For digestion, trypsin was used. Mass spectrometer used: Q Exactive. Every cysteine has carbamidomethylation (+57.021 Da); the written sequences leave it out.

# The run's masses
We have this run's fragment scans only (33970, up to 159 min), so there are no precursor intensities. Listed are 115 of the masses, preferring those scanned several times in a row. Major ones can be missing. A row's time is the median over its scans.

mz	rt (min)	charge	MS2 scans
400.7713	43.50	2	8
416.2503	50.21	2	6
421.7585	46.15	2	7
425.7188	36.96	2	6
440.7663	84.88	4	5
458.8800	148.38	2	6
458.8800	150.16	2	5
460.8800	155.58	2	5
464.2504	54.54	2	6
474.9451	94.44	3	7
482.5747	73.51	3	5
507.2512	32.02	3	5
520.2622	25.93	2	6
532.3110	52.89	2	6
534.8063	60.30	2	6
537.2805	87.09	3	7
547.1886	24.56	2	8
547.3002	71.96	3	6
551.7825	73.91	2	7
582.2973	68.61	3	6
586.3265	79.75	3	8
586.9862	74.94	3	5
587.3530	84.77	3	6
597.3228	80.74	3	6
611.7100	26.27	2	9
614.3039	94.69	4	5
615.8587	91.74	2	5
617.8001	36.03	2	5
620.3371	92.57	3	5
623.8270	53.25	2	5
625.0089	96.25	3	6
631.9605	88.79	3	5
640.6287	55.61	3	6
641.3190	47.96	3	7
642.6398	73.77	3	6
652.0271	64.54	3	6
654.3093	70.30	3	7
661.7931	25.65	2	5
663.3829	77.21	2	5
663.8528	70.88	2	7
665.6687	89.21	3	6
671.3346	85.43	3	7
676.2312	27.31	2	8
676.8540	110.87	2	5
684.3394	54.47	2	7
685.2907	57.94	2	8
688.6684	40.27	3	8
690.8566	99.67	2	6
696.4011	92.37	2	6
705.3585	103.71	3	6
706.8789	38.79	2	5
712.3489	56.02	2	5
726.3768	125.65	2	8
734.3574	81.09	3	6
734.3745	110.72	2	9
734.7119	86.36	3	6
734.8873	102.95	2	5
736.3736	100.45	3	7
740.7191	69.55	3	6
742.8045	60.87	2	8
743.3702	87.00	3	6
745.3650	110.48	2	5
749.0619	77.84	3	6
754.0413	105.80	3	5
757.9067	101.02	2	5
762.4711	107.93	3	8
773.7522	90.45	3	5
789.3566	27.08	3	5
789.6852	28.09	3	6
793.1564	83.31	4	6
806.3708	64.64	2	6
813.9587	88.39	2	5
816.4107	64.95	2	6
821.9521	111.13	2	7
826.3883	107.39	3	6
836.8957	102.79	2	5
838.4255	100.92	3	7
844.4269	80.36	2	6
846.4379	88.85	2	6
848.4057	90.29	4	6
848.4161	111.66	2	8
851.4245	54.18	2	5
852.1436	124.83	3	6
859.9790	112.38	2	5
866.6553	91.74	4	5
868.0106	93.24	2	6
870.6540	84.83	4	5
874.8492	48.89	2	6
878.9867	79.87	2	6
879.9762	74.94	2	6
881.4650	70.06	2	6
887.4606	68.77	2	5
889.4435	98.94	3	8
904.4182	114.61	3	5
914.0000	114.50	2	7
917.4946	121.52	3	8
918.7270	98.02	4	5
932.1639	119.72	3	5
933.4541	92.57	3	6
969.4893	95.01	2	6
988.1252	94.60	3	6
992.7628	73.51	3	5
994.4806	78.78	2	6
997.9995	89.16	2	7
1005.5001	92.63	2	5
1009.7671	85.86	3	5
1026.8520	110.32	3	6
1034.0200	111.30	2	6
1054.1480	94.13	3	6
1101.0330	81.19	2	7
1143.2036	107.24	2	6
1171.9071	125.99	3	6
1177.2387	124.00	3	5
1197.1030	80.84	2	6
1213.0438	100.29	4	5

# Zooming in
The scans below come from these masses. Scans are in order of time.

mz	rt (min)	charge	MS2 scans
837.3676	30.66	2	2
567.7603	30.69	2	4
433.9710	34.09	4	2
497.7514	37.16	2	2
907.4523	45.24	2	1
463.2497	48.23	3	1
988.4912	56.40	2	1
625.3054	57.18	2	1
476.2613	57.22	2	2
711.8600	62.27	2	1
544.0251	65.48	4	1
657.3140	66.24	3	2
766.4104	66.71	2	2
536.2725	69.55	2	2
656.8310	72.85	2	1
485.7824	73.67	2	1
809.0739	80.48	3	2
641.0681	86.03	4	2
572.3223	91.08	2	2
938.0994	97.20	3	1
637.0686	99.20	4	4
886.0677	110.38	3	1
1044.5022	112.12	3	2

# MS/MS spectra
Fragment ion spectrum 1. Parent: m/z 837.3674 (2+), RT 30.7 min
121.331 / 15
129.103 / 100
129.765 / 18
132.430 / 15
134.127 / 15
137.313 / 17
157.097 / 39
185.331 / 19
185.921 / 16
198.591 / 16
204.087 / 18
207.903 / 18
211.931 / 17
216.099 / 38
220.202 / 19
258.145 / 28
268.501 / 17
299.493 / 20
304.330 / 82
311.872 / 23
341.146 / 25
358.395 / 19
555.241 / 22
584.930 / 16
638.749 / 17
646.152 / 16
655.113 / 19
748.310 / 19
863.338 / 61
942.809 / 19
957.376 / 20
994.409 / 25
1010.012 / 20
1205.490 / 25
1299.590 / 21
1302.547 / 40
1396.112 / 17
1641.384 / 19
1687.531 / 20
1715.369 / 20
Candidate: GVTNPDQVDNDQDEK, 0.90
Annotation: {"129.103": "a(2)", "863.338": "y(7)", "1302.547": "y(11)", "157.097": "b(2)", "258.145": "b(3)", "341.146": "int(PDQ)", "1205.490": "y(10)", "555.241": "int(PDQVD)", "748.310": "y(6)"}

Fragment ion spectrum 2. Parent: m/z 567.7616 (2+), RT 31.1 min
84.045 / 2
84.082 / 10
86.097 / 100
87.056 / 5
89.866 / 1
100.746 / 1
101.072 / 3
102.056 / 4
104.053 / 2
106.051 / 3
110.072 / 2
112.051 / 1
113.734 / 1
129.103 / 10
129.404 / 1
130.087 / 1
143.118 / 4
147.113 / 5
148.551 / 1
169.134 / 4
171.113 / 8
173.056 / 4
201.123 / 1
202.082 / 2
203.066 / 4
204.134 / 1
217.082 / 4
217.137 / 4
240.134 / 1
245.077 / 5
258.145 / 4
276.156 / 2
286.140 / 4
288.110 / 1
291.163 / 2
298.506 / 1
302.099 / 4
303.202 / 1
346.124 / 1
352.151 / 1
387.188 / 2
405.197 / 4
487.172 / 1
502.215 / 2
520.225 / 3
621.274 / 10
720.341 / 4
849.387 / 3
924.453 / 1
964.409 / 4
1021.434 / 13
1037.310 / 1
Candidate: IGDEVTDEEK, 0.99
Annotation: {"86.097": "imm(L/I)", "1021.434": "y(9)", "129.103": "y(1)-H2O", "84.082": "imm(K-NH3)", "621.274": "y(5)", "171.113": "b(2)", "147.113": "y(1)", "245.077": "int(DE)", "143.118": "a(2)", "964.409": "y(8)", "720.341": "y(6)", "102.056": "imm(E)", "286.140": "b(3)", "302.099": "int(GDE)", "258.145": "a(3)", "405.197": "y(3)", "217.082": "int(TD)", "173.056": "int(GD)", "520.225": "y(4)", "849.387": "y(7)", "84.045": "imm(E-H2O)", "502.215": "y(4)-H2O", "387.188": "y(3)-H2O", "276.156": "y(2)", "201.123": "int(VT)", "346.124": "int(TDE)", "130.087": "y(1)-NH3"}

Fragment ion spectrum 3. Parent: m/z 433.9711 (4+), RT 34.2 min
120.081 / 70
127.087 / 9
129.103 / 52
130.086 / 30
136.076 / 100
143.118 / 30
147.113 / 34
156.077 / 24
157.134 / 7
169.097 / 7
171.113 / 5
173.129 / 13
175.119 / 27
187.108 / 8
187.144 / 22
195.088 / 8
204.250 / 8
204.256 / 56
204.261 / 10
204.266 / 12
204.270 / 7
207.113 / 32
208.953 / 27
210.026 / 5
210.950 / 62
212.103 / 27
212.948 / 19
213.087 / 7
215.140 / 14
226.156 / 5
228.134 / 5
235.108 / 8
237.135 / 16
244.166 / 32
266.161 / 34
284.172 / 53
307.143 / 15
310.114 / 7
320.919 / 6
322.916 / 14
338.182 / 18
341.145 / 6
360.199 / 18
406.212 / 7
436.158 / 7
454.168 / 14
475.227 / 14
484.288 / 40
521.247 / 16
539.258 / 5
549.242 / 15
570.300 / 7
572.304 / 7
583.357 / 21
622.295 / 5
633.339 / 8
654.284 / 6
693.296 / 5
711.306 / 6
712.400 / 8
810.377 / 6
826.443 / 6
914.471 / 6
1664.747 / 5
Candidate: VDGHGSISGPNEVTVHK, 0.90
Annotation: {"284.172": "y(2)", "129.103": "y(1)-H2O", "484.288": "y(4)", "266.161": "y(2)-H2O", "147.113": "y(1)", "130.086": "y(1)-NH3", "583.357": "y(5)", "187.108": "a(2)", "712.400": "y(6)", "810.377": "b(9)", "826.443": "y(7)"}

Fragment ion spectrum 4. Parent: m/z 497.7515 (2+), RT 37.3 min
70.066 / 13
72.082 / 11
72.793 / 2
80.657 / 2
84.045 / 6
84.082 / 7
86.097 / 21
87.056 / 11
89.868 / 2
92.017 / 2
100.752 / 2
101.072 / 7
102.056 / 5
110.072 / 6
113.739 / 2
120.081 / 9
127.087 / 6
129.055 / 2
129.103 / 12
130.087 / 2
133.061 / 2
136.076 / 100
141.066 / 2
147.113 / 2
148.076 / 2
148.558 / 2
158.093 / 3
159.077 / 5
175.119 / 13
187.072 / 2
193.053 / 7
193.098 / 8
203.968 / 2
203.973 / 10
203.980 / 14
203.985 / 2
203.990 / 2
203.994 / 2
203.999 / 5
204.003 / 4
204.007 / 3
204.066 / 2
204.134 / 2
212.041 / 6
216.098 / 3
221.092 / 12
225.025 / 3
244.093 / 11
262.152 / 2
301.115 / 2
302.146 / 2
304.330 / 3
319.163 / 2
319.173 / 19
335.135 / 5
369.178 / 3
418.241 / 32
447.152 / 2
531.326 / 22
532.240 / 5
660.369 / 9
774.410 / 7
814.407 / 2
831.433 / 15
Candidate: YGNELVGSR, 0.99
Annotation: {"136.076": "imm(Y)", "418.241": "y(4)", "531.326": "y(5)", "86.097": "imm(L/I)", "319.173": "y(3)", "831.433": "y(8)", "175.119": "y(1)", "221.092": "b(2)", "87.056": "imm(N)", "244.093": "int(NE)", "72.082": "imm(V)", "660.369": "y(6)", "193.098": "a(2)", "774.410": "y(7)", "84.045": "imm(E-H2O)", "102.056": "imm(E)", "335.135": "b(3)", "216.098": "int(NE-CO)", "158.093": "y(1)-NH3", "447.152": "b(4)-NH3", "262.152": "y(2)", "301.115": "int(GNE)", "814.407": "y(8)-NH3", "302.146": "y(3)-NH3"}

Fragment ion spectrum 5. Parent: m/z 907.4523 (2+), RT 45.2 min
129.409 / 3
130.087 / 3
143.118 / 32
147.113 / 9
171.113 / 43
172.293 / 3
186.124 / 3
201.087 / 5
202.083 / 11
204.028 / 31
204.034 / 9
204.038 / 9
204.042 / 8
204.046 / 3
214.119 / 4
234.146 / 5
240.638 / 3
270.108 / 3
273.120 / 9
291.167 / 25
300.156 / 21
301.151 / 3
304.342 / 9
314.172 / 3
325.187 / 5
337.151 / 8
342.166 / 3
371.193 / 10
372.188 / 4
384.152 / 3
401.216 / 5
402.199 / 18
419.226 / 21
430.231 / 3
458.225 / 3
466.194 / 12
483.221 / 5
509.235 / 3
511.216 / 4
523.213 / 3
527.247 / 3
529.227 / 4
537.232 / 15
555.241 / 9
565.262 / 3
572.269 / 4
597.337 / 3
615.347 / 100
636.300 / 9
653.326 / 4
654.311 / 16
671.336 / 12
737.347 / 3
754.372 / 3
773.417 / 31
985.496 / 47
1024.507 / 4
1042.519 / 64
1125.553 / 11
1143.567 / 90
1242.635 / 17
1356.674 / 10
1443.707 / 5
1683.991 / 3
Candidate: GLEASNVTGPDGTPVQGSK, 0.99
Annotation: {"615.347": "y(6)", "1143.567": "y(12)", "1042.519": "y(11)", "985.496": "y(10)", "171.113": "b(2)", "143.118": "a(2)", "773.417": "y(8)", "291.167": "y(3)", "419.226": "y(4)", "300.156": "b(3)", "402.199": "y(4)-NH3", "1242.635": "y(13)", "654.311": "b(7)-NH3", "671.336": "b(7)", "202.083": "int(SN)", "1125.553": "y(12)-H2O", "1356.674": "y(14)", "371.193": "b(4)", "273.120": "int(ASN)", "147.113": "y(1)", "555.241": "b(6)-NH3", "325.187": "int(PVQ)", "201.087": "int(EA)", "234.146": "y(2)", "401.216": "y(4)-H2O", "1443.707": "y(15)", "653.326": "b(7)-H2O", "214.119": "int(NV)", "572.269": "b(6)", "372.188": "int(ASNV)", "1024.507": "y(11)-H2O", "301.151": "int(SNV)", "270.108": "int(GPD)", "458.225": "b(5)", "314.172": "int(LEA)", "430.231": "a(5)", "597.337": "y(6)-H2O", "186.124": "int(NV-CO)", "130.087": "y(1)-NH3", "754.372": "b(8)-H2O"}

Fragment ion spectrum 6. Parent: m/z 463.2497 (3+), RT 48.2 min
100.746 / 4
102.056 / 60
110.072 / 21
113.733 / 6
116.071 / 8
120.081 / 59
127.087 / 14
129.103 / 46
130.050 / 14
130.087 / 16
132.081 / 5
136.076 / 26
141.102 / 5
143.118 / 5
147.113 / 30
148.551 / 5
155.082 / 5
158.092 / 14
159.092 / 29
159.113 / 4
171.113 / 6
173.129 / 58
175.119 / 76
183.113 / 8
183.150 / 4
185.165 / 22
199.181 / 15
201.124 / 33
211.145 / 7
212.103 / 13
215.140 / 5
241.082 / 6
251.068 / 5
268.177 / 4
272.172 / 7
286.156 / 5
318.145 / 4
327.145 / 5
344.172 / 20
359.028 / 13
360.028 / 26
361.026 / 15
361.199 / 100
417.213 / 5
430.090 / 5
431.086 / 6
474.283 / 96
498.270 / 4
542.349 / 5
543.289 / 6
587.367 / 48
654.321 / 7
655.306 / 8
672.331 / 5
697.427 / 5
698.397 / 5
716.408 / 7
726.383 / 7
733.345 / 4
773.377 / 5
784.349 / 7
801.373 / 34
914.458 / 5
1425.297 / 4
Candidate: KREEEELIWR, 0.99
Annotation: {"361.199": "y(2)", "474.283": "y(3)", "175.119": "y(1)", "102.056": "imm(E)", "587.367": "y(4)", "801.373": "b(6)", "159.092": "imm(W)", "344.172": "y(2)-NH3", "158.092": "y(1)-NH3", "655.306": "b(5)-NH3", "716.408": "y(5)", "784.349": "b(6)-NH3", "654.321": "b(5)-H2O", "543.289": "b(4)", "773.377": "a(6)", "914.458": "b(7)", "698.397": "y(5)-H2O", "672.331": "b(5)", "268.177": "b(2)-NH3"}

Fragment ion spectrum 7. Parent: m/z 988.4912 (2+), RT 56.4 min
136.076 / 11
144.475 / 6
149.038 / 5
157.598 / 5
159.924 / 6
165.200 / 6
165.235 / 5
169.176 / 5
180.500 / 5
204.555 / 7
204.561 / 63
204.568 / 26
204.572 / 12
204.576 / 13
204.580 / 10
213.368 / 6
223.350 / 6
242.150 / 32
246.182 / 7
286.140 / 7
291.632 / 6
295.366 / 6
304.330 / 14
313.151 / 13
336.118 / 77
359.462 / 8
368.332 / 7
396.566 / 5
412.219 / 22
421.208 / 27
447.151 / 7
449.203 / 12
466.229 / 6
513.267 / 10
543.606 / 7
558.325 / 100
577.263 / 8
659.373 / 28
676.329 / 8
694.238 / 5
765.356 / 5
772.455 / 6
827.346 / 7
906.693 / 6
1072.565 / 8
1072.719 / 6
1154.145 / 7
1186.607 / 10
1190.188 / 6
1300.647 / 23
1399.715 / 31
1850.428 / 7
Candidate: YGDLQVNNGNELTPSQVK, 0.99
Annotation: {"558.325": "y(5)", "336.118": "b(3)", "242.150": "int(LQ)", "1399.715": "y(13)", "659.373": "y(6)", "421.208": "a(4)", "1300.647": "y(12)", "412.219": "int(PSQV)", "313.151": "int(PSQ)", "449.203": "b(4)", "136.076": "imm(Y)", "1186.607": "y(11)", "676.329": "b(6)", "577.263": "b(5)", "1072.565": "y(10)", "286.140": "int(GDL)", "246.182": "y(2)", "772.455": "y(7)"}

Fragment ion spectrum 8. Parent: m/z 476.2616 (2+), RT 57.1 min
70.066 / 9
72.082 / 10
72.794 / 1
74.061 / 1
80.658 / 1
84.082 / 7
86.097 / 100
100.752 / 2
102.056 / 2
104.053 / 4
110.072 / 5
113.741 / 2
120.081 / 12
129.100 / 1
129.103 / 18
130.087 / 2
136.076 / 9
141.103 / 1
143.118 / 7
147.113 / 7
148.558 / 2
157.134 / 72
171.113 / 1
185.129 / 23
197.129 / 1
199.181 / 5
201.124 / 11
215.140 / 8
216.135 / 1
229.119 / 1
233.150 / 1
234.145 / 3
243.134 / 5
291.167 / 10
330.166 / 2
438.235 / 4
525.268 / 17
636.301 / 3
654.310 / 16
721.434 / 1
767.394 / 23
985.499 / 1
Candidate: ALLESFGSK, 0.99
Annotation: {"86.097": "imm(L/I)", "157.134": "a(2)", "767.394": "y(7)", "185.129": "b(2)", "129.103": "y(1)-H2O", "525.268": "y(5)", "654.310": "y(6)", "120.081": "imm(F)", "291.167": "y(3)", "215.140": "int(LE-CO)", "84.082": "imm(K-NH3)", "147.113": "y(1)", "243.134": "int(LE)", "438.235": "y(4)", "636.301": "y(6)-H2O", "234.145": "y(2)", "330.166": "int(LES)", "130.087": "y(1)-NH3", "102.056": "imm(E)", "216.135": "y(2)-H2O"}

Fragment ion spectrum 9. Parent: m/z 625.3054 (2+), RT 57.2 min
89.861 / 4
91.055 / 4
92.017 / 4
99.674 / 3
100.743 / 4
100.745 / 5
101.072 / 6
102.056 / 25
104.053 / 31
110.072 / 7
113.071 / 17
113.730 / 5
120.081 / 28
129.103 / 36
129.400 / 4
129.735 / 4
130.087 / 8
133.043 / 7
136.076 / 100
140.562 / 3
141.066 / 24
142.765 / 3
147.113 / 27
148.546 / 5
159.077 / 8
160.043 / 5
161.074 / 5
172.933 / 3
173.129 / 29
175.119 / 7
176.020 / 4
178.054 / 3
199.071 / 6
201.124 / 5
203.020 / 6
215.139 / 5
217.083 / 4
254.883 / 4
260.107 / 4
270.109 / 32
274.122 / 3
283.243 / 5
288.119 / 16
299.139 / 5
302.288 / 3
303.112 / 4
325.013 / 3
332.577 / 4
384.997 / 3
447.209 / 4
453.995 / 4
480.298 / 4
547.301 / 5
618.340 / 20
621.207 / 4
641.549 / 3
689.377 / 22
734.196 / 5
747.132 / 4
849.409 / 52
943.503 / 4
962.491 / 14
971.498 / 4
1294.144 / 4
Candidate: ASELCAACVLR, 0.99
Annotation: {"849.409": "y(7)", "270.109": "b(3)-H2O", "102.056": "imm(E)", "141.066": "b(2)-H2O", "689.377": "y(6)", "618.340": "y(5)", "288.119": "b(3)", "962.491": "y(8)", "159.077": "b(2)", "133.043": "imm(C(cam))", "175.119": "y(1)", "547.301": "y(4)", "303.112": "int(CAA)"}

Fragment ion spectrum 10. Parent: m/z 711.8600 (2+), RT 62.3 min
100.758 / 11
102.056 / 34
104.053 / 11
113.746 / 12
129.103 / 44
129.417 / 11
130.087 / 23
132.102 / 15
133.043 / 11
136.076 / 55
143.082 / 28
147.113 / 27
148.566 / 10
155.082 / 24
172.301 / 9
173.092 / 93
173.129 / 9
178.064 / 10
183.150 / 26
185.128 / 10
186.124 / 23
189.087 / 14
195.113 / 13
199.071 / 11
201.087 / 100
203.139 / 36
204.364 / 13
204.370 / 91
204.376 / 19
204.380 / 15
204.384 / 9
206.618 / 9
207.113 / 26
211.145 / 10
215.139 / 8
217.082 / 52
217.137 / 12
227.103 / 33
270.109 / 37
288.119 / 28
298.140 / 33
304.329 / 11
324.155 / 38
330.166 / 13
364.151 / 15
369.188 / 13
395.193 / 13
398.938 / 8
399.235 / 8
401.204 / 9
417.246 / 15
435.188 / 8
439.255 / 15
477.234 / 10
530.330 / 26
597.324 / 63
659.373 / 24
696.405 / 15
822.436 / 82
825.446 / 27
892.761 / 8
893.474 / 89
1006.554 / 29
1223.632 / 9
Candidate: AESELAYELQAAK, 0.99
Annotation: {"201.087": "b(2)", "173.092": "a(2)", "893.474": "y(8)", "822.436": "y(7)", "136.076": "imm(Y)", "129.103": "y(1)-H2O", "270.109": "b(3)-H2O", "102.056": "imm(E)", "1006.554": "y(9)", "288.119": "b(3)", "147.113": "y(1)", "530.330": "y(5)", "659.373": "y(6)", "130.087": "y(1)-NH3", "417.246": "y(4)", "364.151": "int(AYE)", "330.166": "int(SEL)", "477.234": "int(ELAY)", "401.204": "int(SELA)", "399.235": "y(4)-H2O"}

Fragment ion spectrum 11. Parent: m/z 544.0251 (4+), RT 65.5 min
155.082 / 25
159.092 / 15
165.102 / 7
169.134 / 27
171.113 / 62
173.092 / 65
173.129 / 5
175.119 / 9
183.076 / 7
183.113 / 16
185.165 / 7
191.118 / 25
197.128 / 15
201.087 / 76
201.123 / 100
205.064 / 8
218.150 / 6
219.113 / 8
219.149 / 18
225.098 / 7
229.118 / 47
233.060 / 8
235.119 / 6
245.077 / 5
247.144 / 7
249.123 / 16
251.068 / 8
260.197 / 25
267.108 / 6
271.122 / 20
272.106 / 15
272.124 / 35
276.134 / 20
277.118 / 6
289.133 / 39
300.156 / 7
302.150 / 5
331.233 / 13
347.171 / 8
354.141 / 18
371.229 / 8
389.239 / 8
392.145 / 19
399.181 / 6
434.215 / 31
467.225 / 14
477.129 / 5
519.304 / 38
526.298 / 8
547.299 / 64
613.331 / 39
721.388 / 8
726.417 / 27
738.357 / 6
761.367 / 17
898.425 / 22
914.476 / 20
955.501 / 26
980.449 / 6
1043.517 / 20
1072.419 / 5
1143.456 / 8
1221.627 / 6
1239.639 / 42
Candidate: VAEAFQCKPVEGMLSHELK, 0.99
Annotation: {"171.113": "b(2)", "1239.639": "y(11)", "613.331": "y(5)", "272.124": "int(AEA)", "726.417": "y(6)", "260.197": "y(2)", "914.476": "y(8)", "1043.517": "y(9)", "354.141": "int(SHE)", "467.225": "int(LSHE)", "389.239": "y(3)", "347.171": "int(AFQ)", "526.298": "y(4)", "371.229": "y(3)-H2O", "300.156": "b(3)", "1221.627": "y(11)-H2O"}

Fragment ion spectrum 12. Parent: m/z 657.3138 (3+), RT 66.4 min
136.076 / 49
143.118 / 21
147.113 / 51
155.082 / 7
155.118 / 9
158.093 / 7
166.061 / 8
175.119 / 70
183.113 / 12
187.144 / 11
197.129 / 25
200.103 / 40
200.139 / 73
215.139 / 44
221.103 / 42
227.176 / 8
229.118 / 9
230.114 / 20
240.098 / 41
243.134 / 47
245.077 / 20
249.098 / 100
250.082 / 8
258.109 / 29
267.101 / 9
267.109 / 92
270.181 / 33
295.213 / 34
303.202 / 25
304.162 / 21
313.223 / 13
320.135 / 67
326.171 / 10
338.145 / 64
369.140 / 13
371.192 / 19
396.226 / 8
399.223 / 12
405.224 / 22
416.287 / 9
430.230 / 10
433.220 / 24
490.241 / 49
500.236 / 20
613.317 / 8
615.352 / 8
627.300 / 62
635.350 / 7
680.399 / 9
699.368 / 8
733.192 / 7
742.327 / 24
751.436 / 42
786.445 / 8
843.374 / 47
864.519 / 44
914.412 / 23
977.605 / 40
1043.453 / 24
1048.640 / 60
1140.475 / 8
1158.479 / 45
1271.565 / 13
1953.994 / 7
Candidate: AKLEQEIDEATDHWER, 0.99
Annotation: {"200.139": "b(2)", "175.119": "y(1)", "627.300": "y(4)", "490.241": "y(3)", "843.374": "y(6)", "1158.479": "y(9)", "295.213": "b(3)-H2O", "1043.453": "y(8)", "742.327": "y(5)", "914.412": "y(7)", "304.162": "y(2)", "500.236": "int(LEQE)", "371.192": "int(LEQ)", "313.223": "b(3)", "1271.565": "y(10)", "183.113": "b(2)-NH3", "699.368": "b(6)", "1140.475": "y(9)-H2O", "158.093": "y(1)-NH3"}

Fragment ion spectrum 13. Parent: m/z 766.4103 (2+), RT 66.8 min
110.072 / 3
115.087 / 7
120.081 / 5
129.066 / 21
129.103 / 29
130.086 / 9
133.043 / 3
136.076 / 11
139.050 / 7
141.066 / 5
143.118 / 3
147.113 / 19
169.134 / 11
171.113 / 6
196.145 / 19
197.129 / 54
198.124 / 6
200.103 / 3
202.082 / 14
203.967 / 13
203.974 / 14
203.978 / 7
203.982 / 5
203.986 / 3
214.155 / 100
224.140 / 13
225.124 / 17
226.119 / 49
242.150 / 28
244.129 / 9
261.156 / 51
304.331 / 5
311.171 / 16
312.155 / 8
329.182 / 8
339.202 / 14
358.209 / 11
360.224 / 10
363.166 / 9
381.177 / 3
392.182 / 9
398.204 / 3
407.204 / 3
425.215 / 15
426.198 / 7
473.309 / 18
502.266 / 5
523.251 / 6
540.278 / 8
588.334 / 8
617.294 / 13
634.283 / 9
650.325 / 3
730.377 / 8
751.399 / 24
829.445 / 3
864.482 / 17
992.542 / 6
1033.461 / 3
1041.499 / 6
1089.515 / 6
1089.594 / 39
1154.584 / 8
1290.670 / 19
Candidate: QISNPQIYDLVNK, 0.99
Annotation: {"214.155": "a(2)", "261.156": "y(2)", "226.119": "int(PQ)", "1089.594": "y(9)", "129.103": "y(1)-H2O", "242.150": "b(2)", "751.399": "y(6)", "1290.670": "y(11)", "147.113": "y(1)", "473.309": "y(4)", "225.124": "b(2)-NH3", "864.482": "y(7)", "311.171": "b(3)-H2O", "425.215": "b(4)-H2O", "339.202": "int(PQI)", "202.082": "int(SN)", "617.294": "int(PQIYD)", "224.140": "b(2)-H2O", "136.076": "imm(Y)", "360.224": "y(3)", "130.086": "y(1)-NH3", "392.182": "int(IYD)", "244.129": "y(2)-NH3", "312.155": "b(3)-NH3", "329.182": "b(3)", "1154.584": "b(10)-H2O", "588.334": "y(5)", "730.377": "int(PQIYDL)", "540.278": "b(5)", "426.198": "b(4)-NH3", "1041.499": "b(9)-H2O", "198.124": "int(PQ-CO)", "992.542": "y(8)", "523.251": "b(5)-NH3", "502.266": "int(PQIY)", "650.325": "b(6)-H2O"}

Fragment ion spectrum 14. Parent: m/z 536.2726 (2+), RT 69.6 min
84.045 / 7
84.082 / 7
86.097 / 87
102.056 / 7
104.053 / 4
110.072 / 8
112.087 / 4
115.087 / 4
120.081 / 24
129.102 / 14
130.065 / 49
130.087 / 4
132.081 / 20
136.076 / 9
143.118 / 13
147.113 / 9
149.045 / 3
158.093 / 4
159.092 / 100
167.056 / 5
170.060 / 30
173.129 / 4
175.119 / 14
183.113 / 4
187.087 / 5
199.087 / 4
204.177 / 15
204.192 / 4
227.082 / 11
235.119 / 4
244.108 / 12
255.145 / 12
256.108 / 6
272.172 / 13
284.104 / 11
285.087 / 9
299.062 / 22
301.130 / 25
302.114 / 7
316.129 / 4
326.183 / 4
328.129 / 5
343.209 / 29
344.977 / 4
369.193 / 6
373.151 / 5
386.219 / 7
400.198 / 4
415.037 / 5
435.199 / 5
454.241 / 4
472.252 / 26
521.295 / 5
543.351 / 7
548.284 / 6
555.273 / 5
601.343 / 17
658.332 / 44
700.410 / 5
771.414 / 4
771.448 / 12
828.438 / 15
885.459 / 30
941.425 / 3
Candidate: WGGIWEAPR, 0.99
Annotation: {"159.092": "imm(W)", "86.097": "imm(L/I)", "658.332": "y(5)", "885.459": "y(8)", "343.209": "y(3)", "472.252": "y(4)", "301.130": "b(3)", "828.438": "y(7)", "175.119": "y(1)", "272.172": "y(2)", "255.145": "y(2)-NH3", "244.108": "b(2)", "84.045": "imm(E-H2O)", "102.056": "imm(E)", "454.241": "y(4)-H2O", "326.183": "y(3)-NH3", "112.087": "imm(R-NH3)", "316.129": "int(WE)", "158.093": "y(1)-NH3", "771.414": "y(6)"}

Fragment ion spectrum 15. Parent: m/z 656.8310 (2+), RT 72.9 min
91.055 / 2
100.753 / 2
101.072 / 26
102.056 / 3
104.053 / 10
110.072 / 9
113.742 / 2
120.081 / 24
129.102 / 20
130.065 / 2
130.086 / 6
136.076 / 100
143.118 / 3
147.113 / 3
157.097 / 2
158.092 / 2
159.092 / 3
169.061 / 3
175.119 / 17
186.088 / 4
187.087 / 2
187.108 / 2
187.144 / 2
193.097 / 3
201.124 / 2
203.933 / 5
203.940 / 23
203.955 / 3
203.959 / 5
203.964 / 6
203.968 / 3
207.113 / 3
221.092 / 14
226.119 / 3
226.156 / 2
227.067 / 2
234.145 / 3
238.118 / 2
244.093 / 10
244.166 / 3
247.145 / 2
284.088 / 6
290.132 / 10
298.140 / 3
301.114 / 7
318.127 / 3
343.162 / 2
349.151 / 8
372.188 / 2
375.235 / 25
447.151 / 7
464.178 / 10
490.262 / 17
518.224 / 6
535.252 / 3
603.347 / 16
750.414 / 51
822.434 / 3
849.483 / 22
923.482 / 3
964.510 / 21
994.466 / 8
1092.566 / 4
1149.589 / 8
Candidate: YGQDVFIDSLR, 0.99
Annotation: {"136.076": "imm(Y)", "750.414": "y(6)", "101.072": "imm(Q)", "375.235": "y(3)", "120.081": "imm(F)", "849.483": "y(7)", "964.510": "y(8)", "175.119": "y(1)", "490.262": "y(4)", "603.347": "y(5)", "221.092": "b(2)", "464.178": "b(4)", "244.093": "int(QD)", "349.151": "b(3)", "1149.589": "y(10)", "447.151": "b(4)-NH3", "301.114": "int(GQD)", "186.088": "int(GQ)", "1092.566": "y(9)", "193.097": "a(2)", "201.124": "int(SL)", "343.162": "int(QDV)", "158.092": "y(1)-NH3", "247.145": "int(VF)"}

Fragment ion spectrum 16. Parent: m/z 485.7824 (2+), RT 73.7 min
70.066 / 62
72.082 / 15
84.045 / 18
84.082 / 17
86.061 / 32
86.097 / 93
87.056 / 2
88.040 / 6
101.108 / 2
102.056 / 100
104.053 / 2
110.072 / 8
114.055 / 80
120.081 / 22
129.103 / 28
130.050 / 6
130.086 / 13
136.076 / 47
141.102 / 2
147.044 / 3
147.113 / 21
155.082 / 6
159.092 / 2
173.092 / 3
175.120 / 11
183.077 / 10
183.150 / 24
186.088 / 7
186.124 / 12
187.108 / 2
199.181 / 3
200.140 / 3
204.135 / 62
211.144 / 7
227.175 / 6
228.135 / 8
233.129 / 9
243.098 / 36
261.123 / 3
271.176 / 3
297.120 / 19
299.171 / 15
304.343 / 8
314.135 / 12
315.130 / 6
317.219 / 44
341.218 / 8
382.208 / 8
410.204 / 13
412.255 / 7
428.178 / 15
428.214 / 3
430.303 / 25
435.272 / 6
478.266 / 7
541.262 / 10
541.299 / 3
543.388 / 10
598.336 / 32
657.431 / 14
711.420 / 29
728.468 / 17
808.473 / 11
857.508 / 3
Candidate: (+42.01)-AEANLLLGK, 0.99
Annotation: {"102.056": "imm(E)", "86.097": "imm(L/I)", "114.055": "b(1)", "204.135": "y(2)", "317.219": "y(3)", "243.098": "b(2)", "86.061": "a(1)", "129.103": "y(1)-H2O", "430.303": "y(4)", "147.113": "y(1)", "297.120": "int(EAN-H2O)", "84.045": "imm(E-H2O)", "84.082": "imm(K-NH3)", "728.468": "y(7)", "428.178": "b(4)", "299.171": "int(ANL)", "657.431": "y(6)", "130.086": "y(1)-NH3", "314.135": "b(3)", "186.124": "y(2)-H2O", "541.262": "b(5)", "543.388": "y(5)", "341.218": "int(NLL)", "228.135": "int(NL)", "186.088": "int(AN)", "412.255": "int(ANLL)", "315.130": "int(EAN)", "227.175": "int(LL)", "200.140": "int(NL-CO)", "199.181": "int(LL-CO)", "857.508": "y(8)", "428.214": "int(EANL)", "87.056": "imm(N)", "187.108": "y(2)-NH3", "101.108": "imm(K)"}

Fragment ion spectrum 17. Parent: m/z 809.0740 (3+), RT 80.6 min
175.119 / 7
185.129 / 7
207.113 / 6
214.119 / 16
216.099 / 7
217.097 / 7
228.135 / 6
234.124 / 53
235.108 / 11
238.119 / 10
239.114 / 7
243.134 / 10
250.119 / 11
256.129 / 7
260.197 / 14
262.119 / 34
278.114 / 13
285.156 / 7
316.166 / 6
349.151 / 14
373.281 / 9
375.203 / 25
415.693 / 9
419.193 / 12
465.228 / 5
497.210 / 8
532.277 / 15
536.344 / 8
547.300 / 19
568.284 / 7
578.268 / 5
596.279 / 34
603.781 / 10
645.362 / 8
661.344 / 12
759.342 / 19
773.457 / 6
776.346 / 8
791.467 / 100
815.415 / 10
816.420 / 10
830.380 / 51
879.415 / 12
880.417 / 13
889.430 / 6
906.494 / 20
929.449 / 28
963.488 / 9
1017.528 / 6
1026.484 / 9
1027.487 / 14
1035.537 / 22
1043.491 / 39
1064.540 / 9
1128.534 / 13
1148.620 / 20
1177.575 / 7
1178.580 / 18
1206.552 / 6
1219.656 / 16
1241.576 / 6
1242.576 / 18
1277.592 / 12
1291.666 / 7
Candidate: HTGSNVYAVNYALEDPGTYILK, 0.99
Annotation: {"791.467": "y(7)", "830.380": "b(8)", "1043.491": "b(10)", "596.279": "b(6)", "929.449": "b(9)", "1035.537": "y(9)", "906.494": "y(8)", "1148.620": "y(10)", "759.342": "b(7)", "1219.656": "y(11)", "214.119": "int(NV)", "532.277": "int(PGTYI)", "260.197": "y(2)", "349.151": "int(NYA)", "278.114": "int(NY)", "419.193": "int(PGTY)", "1277.592": "b(12)", "250.119": "int(NY-CO)", "235.108": "int(YA)", "238.119": "int(PGT-H2O)", "603.781": "b(11)(2+)", "243.134": "int(LE)", "373.281": "y(3)", "415.693": "b(8)(2+)", "497.210": "b(5)", "645.362": "int(PGTYIL)", "536.344": "y(4)", "185.129": "int(AL)", "285.156": "int(AVN)", "256.129": "int(PGT)", "568.284": "a(6)", "239.114": "b(2)", "1206.552": "b(11)", "1017.528": "y(9)-H2O", "773.457": "y(7)-H2O", "207.113": "int(YA-CO)", "578.268": "b(6)-H2O", "465.228": "b(9)(2+)"}
Probable second peptide in the scan: NFLNTFAM(+15.99)NPQFR (2+, m/z 808.39): y(1) 175.119, b(2) 262.119, b(3) 375.203, y(4) 547.300, y(5) 661.344, y(7) 879.415, y(8) 1026.484, y(10) 1241.576

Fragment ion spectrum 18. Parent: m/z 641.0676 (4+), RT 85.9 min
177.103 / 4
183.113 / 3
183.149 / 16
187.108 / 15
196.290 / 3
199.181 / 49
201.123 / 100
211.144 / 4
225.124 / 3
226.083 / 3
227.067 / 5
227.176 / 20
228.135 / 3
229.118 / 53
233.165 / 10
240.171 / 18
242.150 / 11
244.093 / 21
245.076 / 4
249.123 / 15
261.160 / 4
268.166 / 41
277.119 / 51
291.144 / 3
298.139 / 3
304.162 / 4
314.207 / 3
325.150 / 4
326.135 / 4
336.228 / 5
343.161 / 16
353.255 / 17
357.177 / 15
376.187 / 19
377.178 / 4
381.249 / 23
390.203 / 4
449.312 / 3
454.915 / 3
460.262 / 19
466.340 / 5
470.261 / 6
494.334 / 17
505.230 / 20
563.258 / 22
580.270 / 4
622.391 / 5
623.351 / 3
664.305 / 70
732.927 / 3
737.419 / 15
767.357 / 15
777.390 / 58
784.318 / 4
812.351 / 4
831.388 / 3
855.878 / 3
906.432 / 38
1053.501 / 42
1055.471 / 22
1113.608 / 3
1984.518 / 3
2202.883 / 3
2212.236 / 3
Candidate: GPILLQDVQFLDEM(+15.99)SHFDRER, 0.90
Annotation: {"268.166": "b(3)", "381.249": "b(4)", "460.262": "y(3)", "240.171": "a(3)", "353.255": "a(4)", "494.334": "b(5)", "737.419": "b(7)", "466.340": "a(5)", "622.391": "b(6)", "304.162": "y(2)"}

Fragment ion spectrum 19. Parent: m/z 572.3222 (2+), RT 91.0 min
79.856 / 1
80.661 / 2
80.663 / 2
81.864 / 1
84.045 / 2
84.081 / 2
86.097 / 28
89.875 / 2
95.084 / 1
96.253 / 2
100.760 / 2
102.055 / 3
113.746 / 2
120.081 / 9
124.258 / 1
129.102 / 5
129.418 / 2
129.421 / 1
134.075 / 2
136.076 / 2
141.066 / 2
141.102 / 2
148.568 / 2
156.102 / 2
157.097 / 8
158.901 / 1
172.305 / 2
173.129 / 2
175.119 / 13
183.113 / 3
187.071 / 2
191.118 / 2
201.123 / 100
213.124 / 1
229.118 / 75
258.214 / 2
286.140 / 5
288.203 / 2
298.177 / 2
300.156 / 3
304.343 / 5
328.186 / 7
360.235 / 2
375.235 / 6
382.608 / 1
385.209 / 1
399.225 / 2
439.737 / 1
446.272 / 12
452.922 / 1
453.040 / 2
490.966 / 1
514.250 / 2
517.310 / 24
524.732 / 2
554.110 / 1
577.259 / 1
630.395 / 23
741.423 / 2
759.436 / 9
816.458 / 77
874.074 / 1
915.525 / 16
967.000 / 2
Candidate: DLVGELAASIR, 0.99
Annotation: {"201.123": "a(2)", "816.458": "y(8)", "229.118": "b(2)", "86.097": "imm(L/I)", "517.310": "y(5)", "630.395": "y(6)", "915.525": "y(9)", "175.119": "y(1)", "446.272": "y(4)", "759.436": "y(7)", "157.097": "int(VG)", "328.186": "b(3)", "375.235": "y(3)", "129.102": "int(VG-CO)", "286.140": "int(VGE)", "102.055": "imm(E)", "300.156": "int(GEL)", "84.045": "imm(E-H2O)", "399.225": "int(LVGE)", "187.071": "int(GE)", "288.203": "y(2)", "514.250": "b(5)", "741.423": "y(7)-H2O", "385.209": "b(4)"}

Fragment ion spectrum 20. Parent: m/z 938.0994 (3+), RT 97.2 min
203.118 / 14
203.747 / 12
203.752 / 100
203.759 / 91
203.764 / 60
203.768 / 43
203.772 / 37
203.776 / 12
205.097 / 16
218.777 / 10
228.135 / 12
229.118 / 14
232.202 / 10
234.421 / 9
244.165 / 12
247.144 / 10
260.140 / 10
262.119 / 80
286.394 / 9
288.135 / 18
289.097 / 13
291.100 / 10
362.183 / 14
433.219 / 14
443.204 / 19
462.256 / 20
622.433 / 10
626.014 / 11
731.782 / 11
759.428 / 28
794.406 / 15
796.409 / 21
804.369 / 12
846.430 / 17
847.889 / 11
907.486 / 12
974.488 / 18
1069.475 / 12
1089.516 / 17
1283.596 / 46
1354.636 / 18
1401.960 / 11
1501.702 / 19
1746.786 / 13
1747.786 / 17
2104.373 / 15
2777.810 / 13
Candidate: GFGAGADFVMLGGMFAGHDQSGGELVER, 0.90
Annotation: {"262.119": "b(3)", "1283.596": "y(12)", "443.204": "b(6)-H2O", "1501.702": "y(14)", "1354.636": "y(13)", "974.488": "y(9)", "1089.516": "y(10)", "846.430": "y(8)", "1747.786": "y(17) M+1", "205.097": "b(2)", "1746.786": "y(17)", "804.369": "b(9)-H2O", "228.135": "int(LGG)"}

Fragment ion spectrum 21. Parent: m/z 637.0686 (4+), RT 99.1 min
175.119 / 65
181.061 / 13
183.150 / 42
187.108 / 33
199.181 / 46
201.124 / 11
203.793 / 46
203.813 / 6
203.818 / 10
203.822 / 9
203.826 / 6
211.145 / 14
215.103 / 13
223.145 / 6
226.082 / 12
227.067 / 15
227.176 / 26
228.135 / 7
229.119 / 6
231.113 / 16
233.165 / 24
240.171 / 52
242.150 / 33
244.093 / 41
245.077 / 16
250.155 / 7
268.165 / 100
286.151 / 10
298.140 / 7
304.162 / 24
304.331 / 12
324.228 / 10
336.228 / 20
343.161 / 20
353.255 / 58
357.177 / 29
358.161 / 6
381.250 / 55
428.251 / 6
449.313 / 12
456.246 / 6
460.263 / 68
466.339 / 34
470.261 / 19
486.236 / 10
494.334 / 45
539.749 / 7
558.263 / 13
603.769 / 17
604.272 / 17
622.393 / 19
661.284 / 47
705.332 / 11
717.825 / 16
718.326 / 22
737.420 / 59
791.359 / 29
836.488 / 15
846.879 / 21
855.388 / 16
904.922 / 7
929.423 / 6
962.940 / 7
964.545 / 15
Against scan 18, the neutral mass is about 16.00 Da lighter. Shared peaks include that scan's b(3), b(4), b(5), b(6), b(7), y(2) and y(3).
Candidate: GPILLQDVQFLDEMSHFDRER, 0.99
Annotation: {"268.165": "b(3)", "460.263": "y(3)", "175.119": "y(1)", "737.420": "b(7)", "353.255": "a(4)", "381.250": "b(4)", "240.171": "a(3)", "661.284": "y(10)(2+)", "199.181": "int(IL-CO)", "494.334": "b(5)", "183.150": "int(PI-CO)", "244.093": "int(QD)", "466.339": "a(5)", "242.150": "int(LQ)", "187.108": "int(DV-CO)", "357.177": "int(LQD)", "791.359": "y(12)(2+)", "227.176": "int(IL)", "304.162": "y(2)", "718.326": "y(11)(2+) M+1", "846.879": "y(13)-NH3(2+)", "343.161": "int(QDV)", "622.393": "b(6)", "470.261": "int(LLQD)", "604.272": "y(9)(2+) M+1", "603.769": "y(9)(2+)", "245.077": "int(DE)", "717.825": "y(11)(2+)", "855.388": "y(13)(2+)", "964.545": "b(9)", "227.067": "int(DE-H2O)", "836.488": "b(8)", "211.145": "int(PI)", "558.263": "y(4)-NH3", "215.103": "int(DV)", "201.124": "int(LD-CO)", "705.332": "y(5)-NH3", "286.151": "y(2)-H2O", "324.228": "int(PIL)", "228.135": "int(VQ)", "904.922": "y(14)(2+)", "250.155": "b(3)-H2O", "358.161": "int(LDE)", "929.423": "y(7)-NH3", "229.119": "int(LD)", "456.246": "int(LQDV)"}

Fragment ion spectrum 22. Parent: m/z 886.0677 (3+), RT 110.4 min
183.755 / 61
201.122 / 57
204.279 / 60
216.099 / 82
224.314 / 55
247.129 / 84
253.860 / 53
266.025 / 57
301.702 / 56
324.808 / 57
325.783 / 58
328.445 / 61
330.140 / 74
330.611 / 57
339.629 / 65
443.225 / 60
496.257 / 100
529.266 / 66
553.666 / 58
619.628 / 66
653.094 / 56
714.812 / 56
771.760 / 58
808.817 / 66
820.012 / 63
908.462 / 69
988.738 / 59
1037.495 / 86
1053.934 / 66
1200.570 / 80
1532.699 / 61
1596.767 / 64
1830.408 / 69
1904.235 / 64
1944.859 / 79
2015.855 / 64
Candidate: TNNIMLTMGSDFMYENANLWYK, 0.90
Annotation: {"496.257": "y(3)", "1037.495": "y(8)", "216.099": "b(2)", "1200.570": "y(9)", "330.140": "b(3)", "908.462": "y(7)", "443.225": "b(4)"}

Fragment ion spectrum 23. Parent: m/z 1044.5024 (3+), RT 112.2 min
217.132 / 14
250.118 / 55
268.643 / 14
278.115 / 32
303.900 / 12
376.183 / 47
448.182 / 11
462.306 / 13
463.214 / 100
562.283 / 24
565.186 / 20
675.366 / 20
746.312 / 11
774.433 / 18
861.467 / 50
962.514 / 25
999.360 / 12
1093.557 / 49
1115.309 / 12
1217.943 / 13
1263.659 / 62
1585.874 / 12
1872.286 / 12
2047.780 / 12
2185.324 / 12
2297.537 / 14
Candidate: NYDGDVQSDTLAQGFGSLGLMTSVLVSGDGK, 0.90
Annotation: {"463.214": "y(5)", "1263.659": "y(13)", "250.118": "a(2)", "861.467": "y(9)", "1093.557": "y(11)", "376.183": "y(4)", "278.115": "b(2)", "962.514": "y(10)", "562.283": "y(6)", "565.186": "b(5)", "675.366": "y(7)", "774.433": "y(8)"}

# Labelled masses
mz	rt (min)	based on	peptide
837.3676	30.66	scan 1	GVTNPDQVDNDQDEK
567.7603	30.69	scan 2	IGDEVTDEEK
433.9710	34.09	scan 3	VDGHGSISGPNEVTVHK
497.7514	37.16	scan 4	YGNELVGSR
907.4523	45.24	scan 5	GLEASNVTGPDGTPVQGSK
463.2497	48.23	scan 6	KREEEELIWR
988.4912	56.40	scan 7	YGDLQVNNGNELTPSQVK
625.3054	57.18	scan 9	ASELCAACVLR
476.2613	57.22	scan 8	ALLESFGSK
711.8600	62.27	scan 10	AESELAYELQAAK
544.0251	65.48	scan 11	VAEAFQCKPVEGMLSHELK
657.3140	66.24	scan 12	AKLEQEIDEATDHWER
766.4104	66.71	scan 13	QISNPQIYDLVNK
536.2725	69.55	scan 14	WGGIWEAPR
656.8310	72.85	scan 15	YGQDVFIDSLR
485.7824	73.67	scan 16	(+42.01)-AEANLLLGK
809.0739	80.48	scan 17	HTGSNVYAVNYALEDPGTYILK
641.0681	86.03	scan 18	GPILLQDVQFLDEM(+15.99)SHFDRER
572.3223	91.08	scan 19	DLVGELAASIR
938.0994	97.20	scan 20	GFGAGADFVMLGGMFAGHDQSGGELVER
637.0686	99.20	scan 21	GPILLQDVQFLDEMSHFDRER
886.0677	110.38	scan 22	TNNIMLTMGSDFMYENANLWYK
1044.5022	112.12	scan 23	NYDGDVQSDTLAQGFGSLGLMTSVLVSGDGK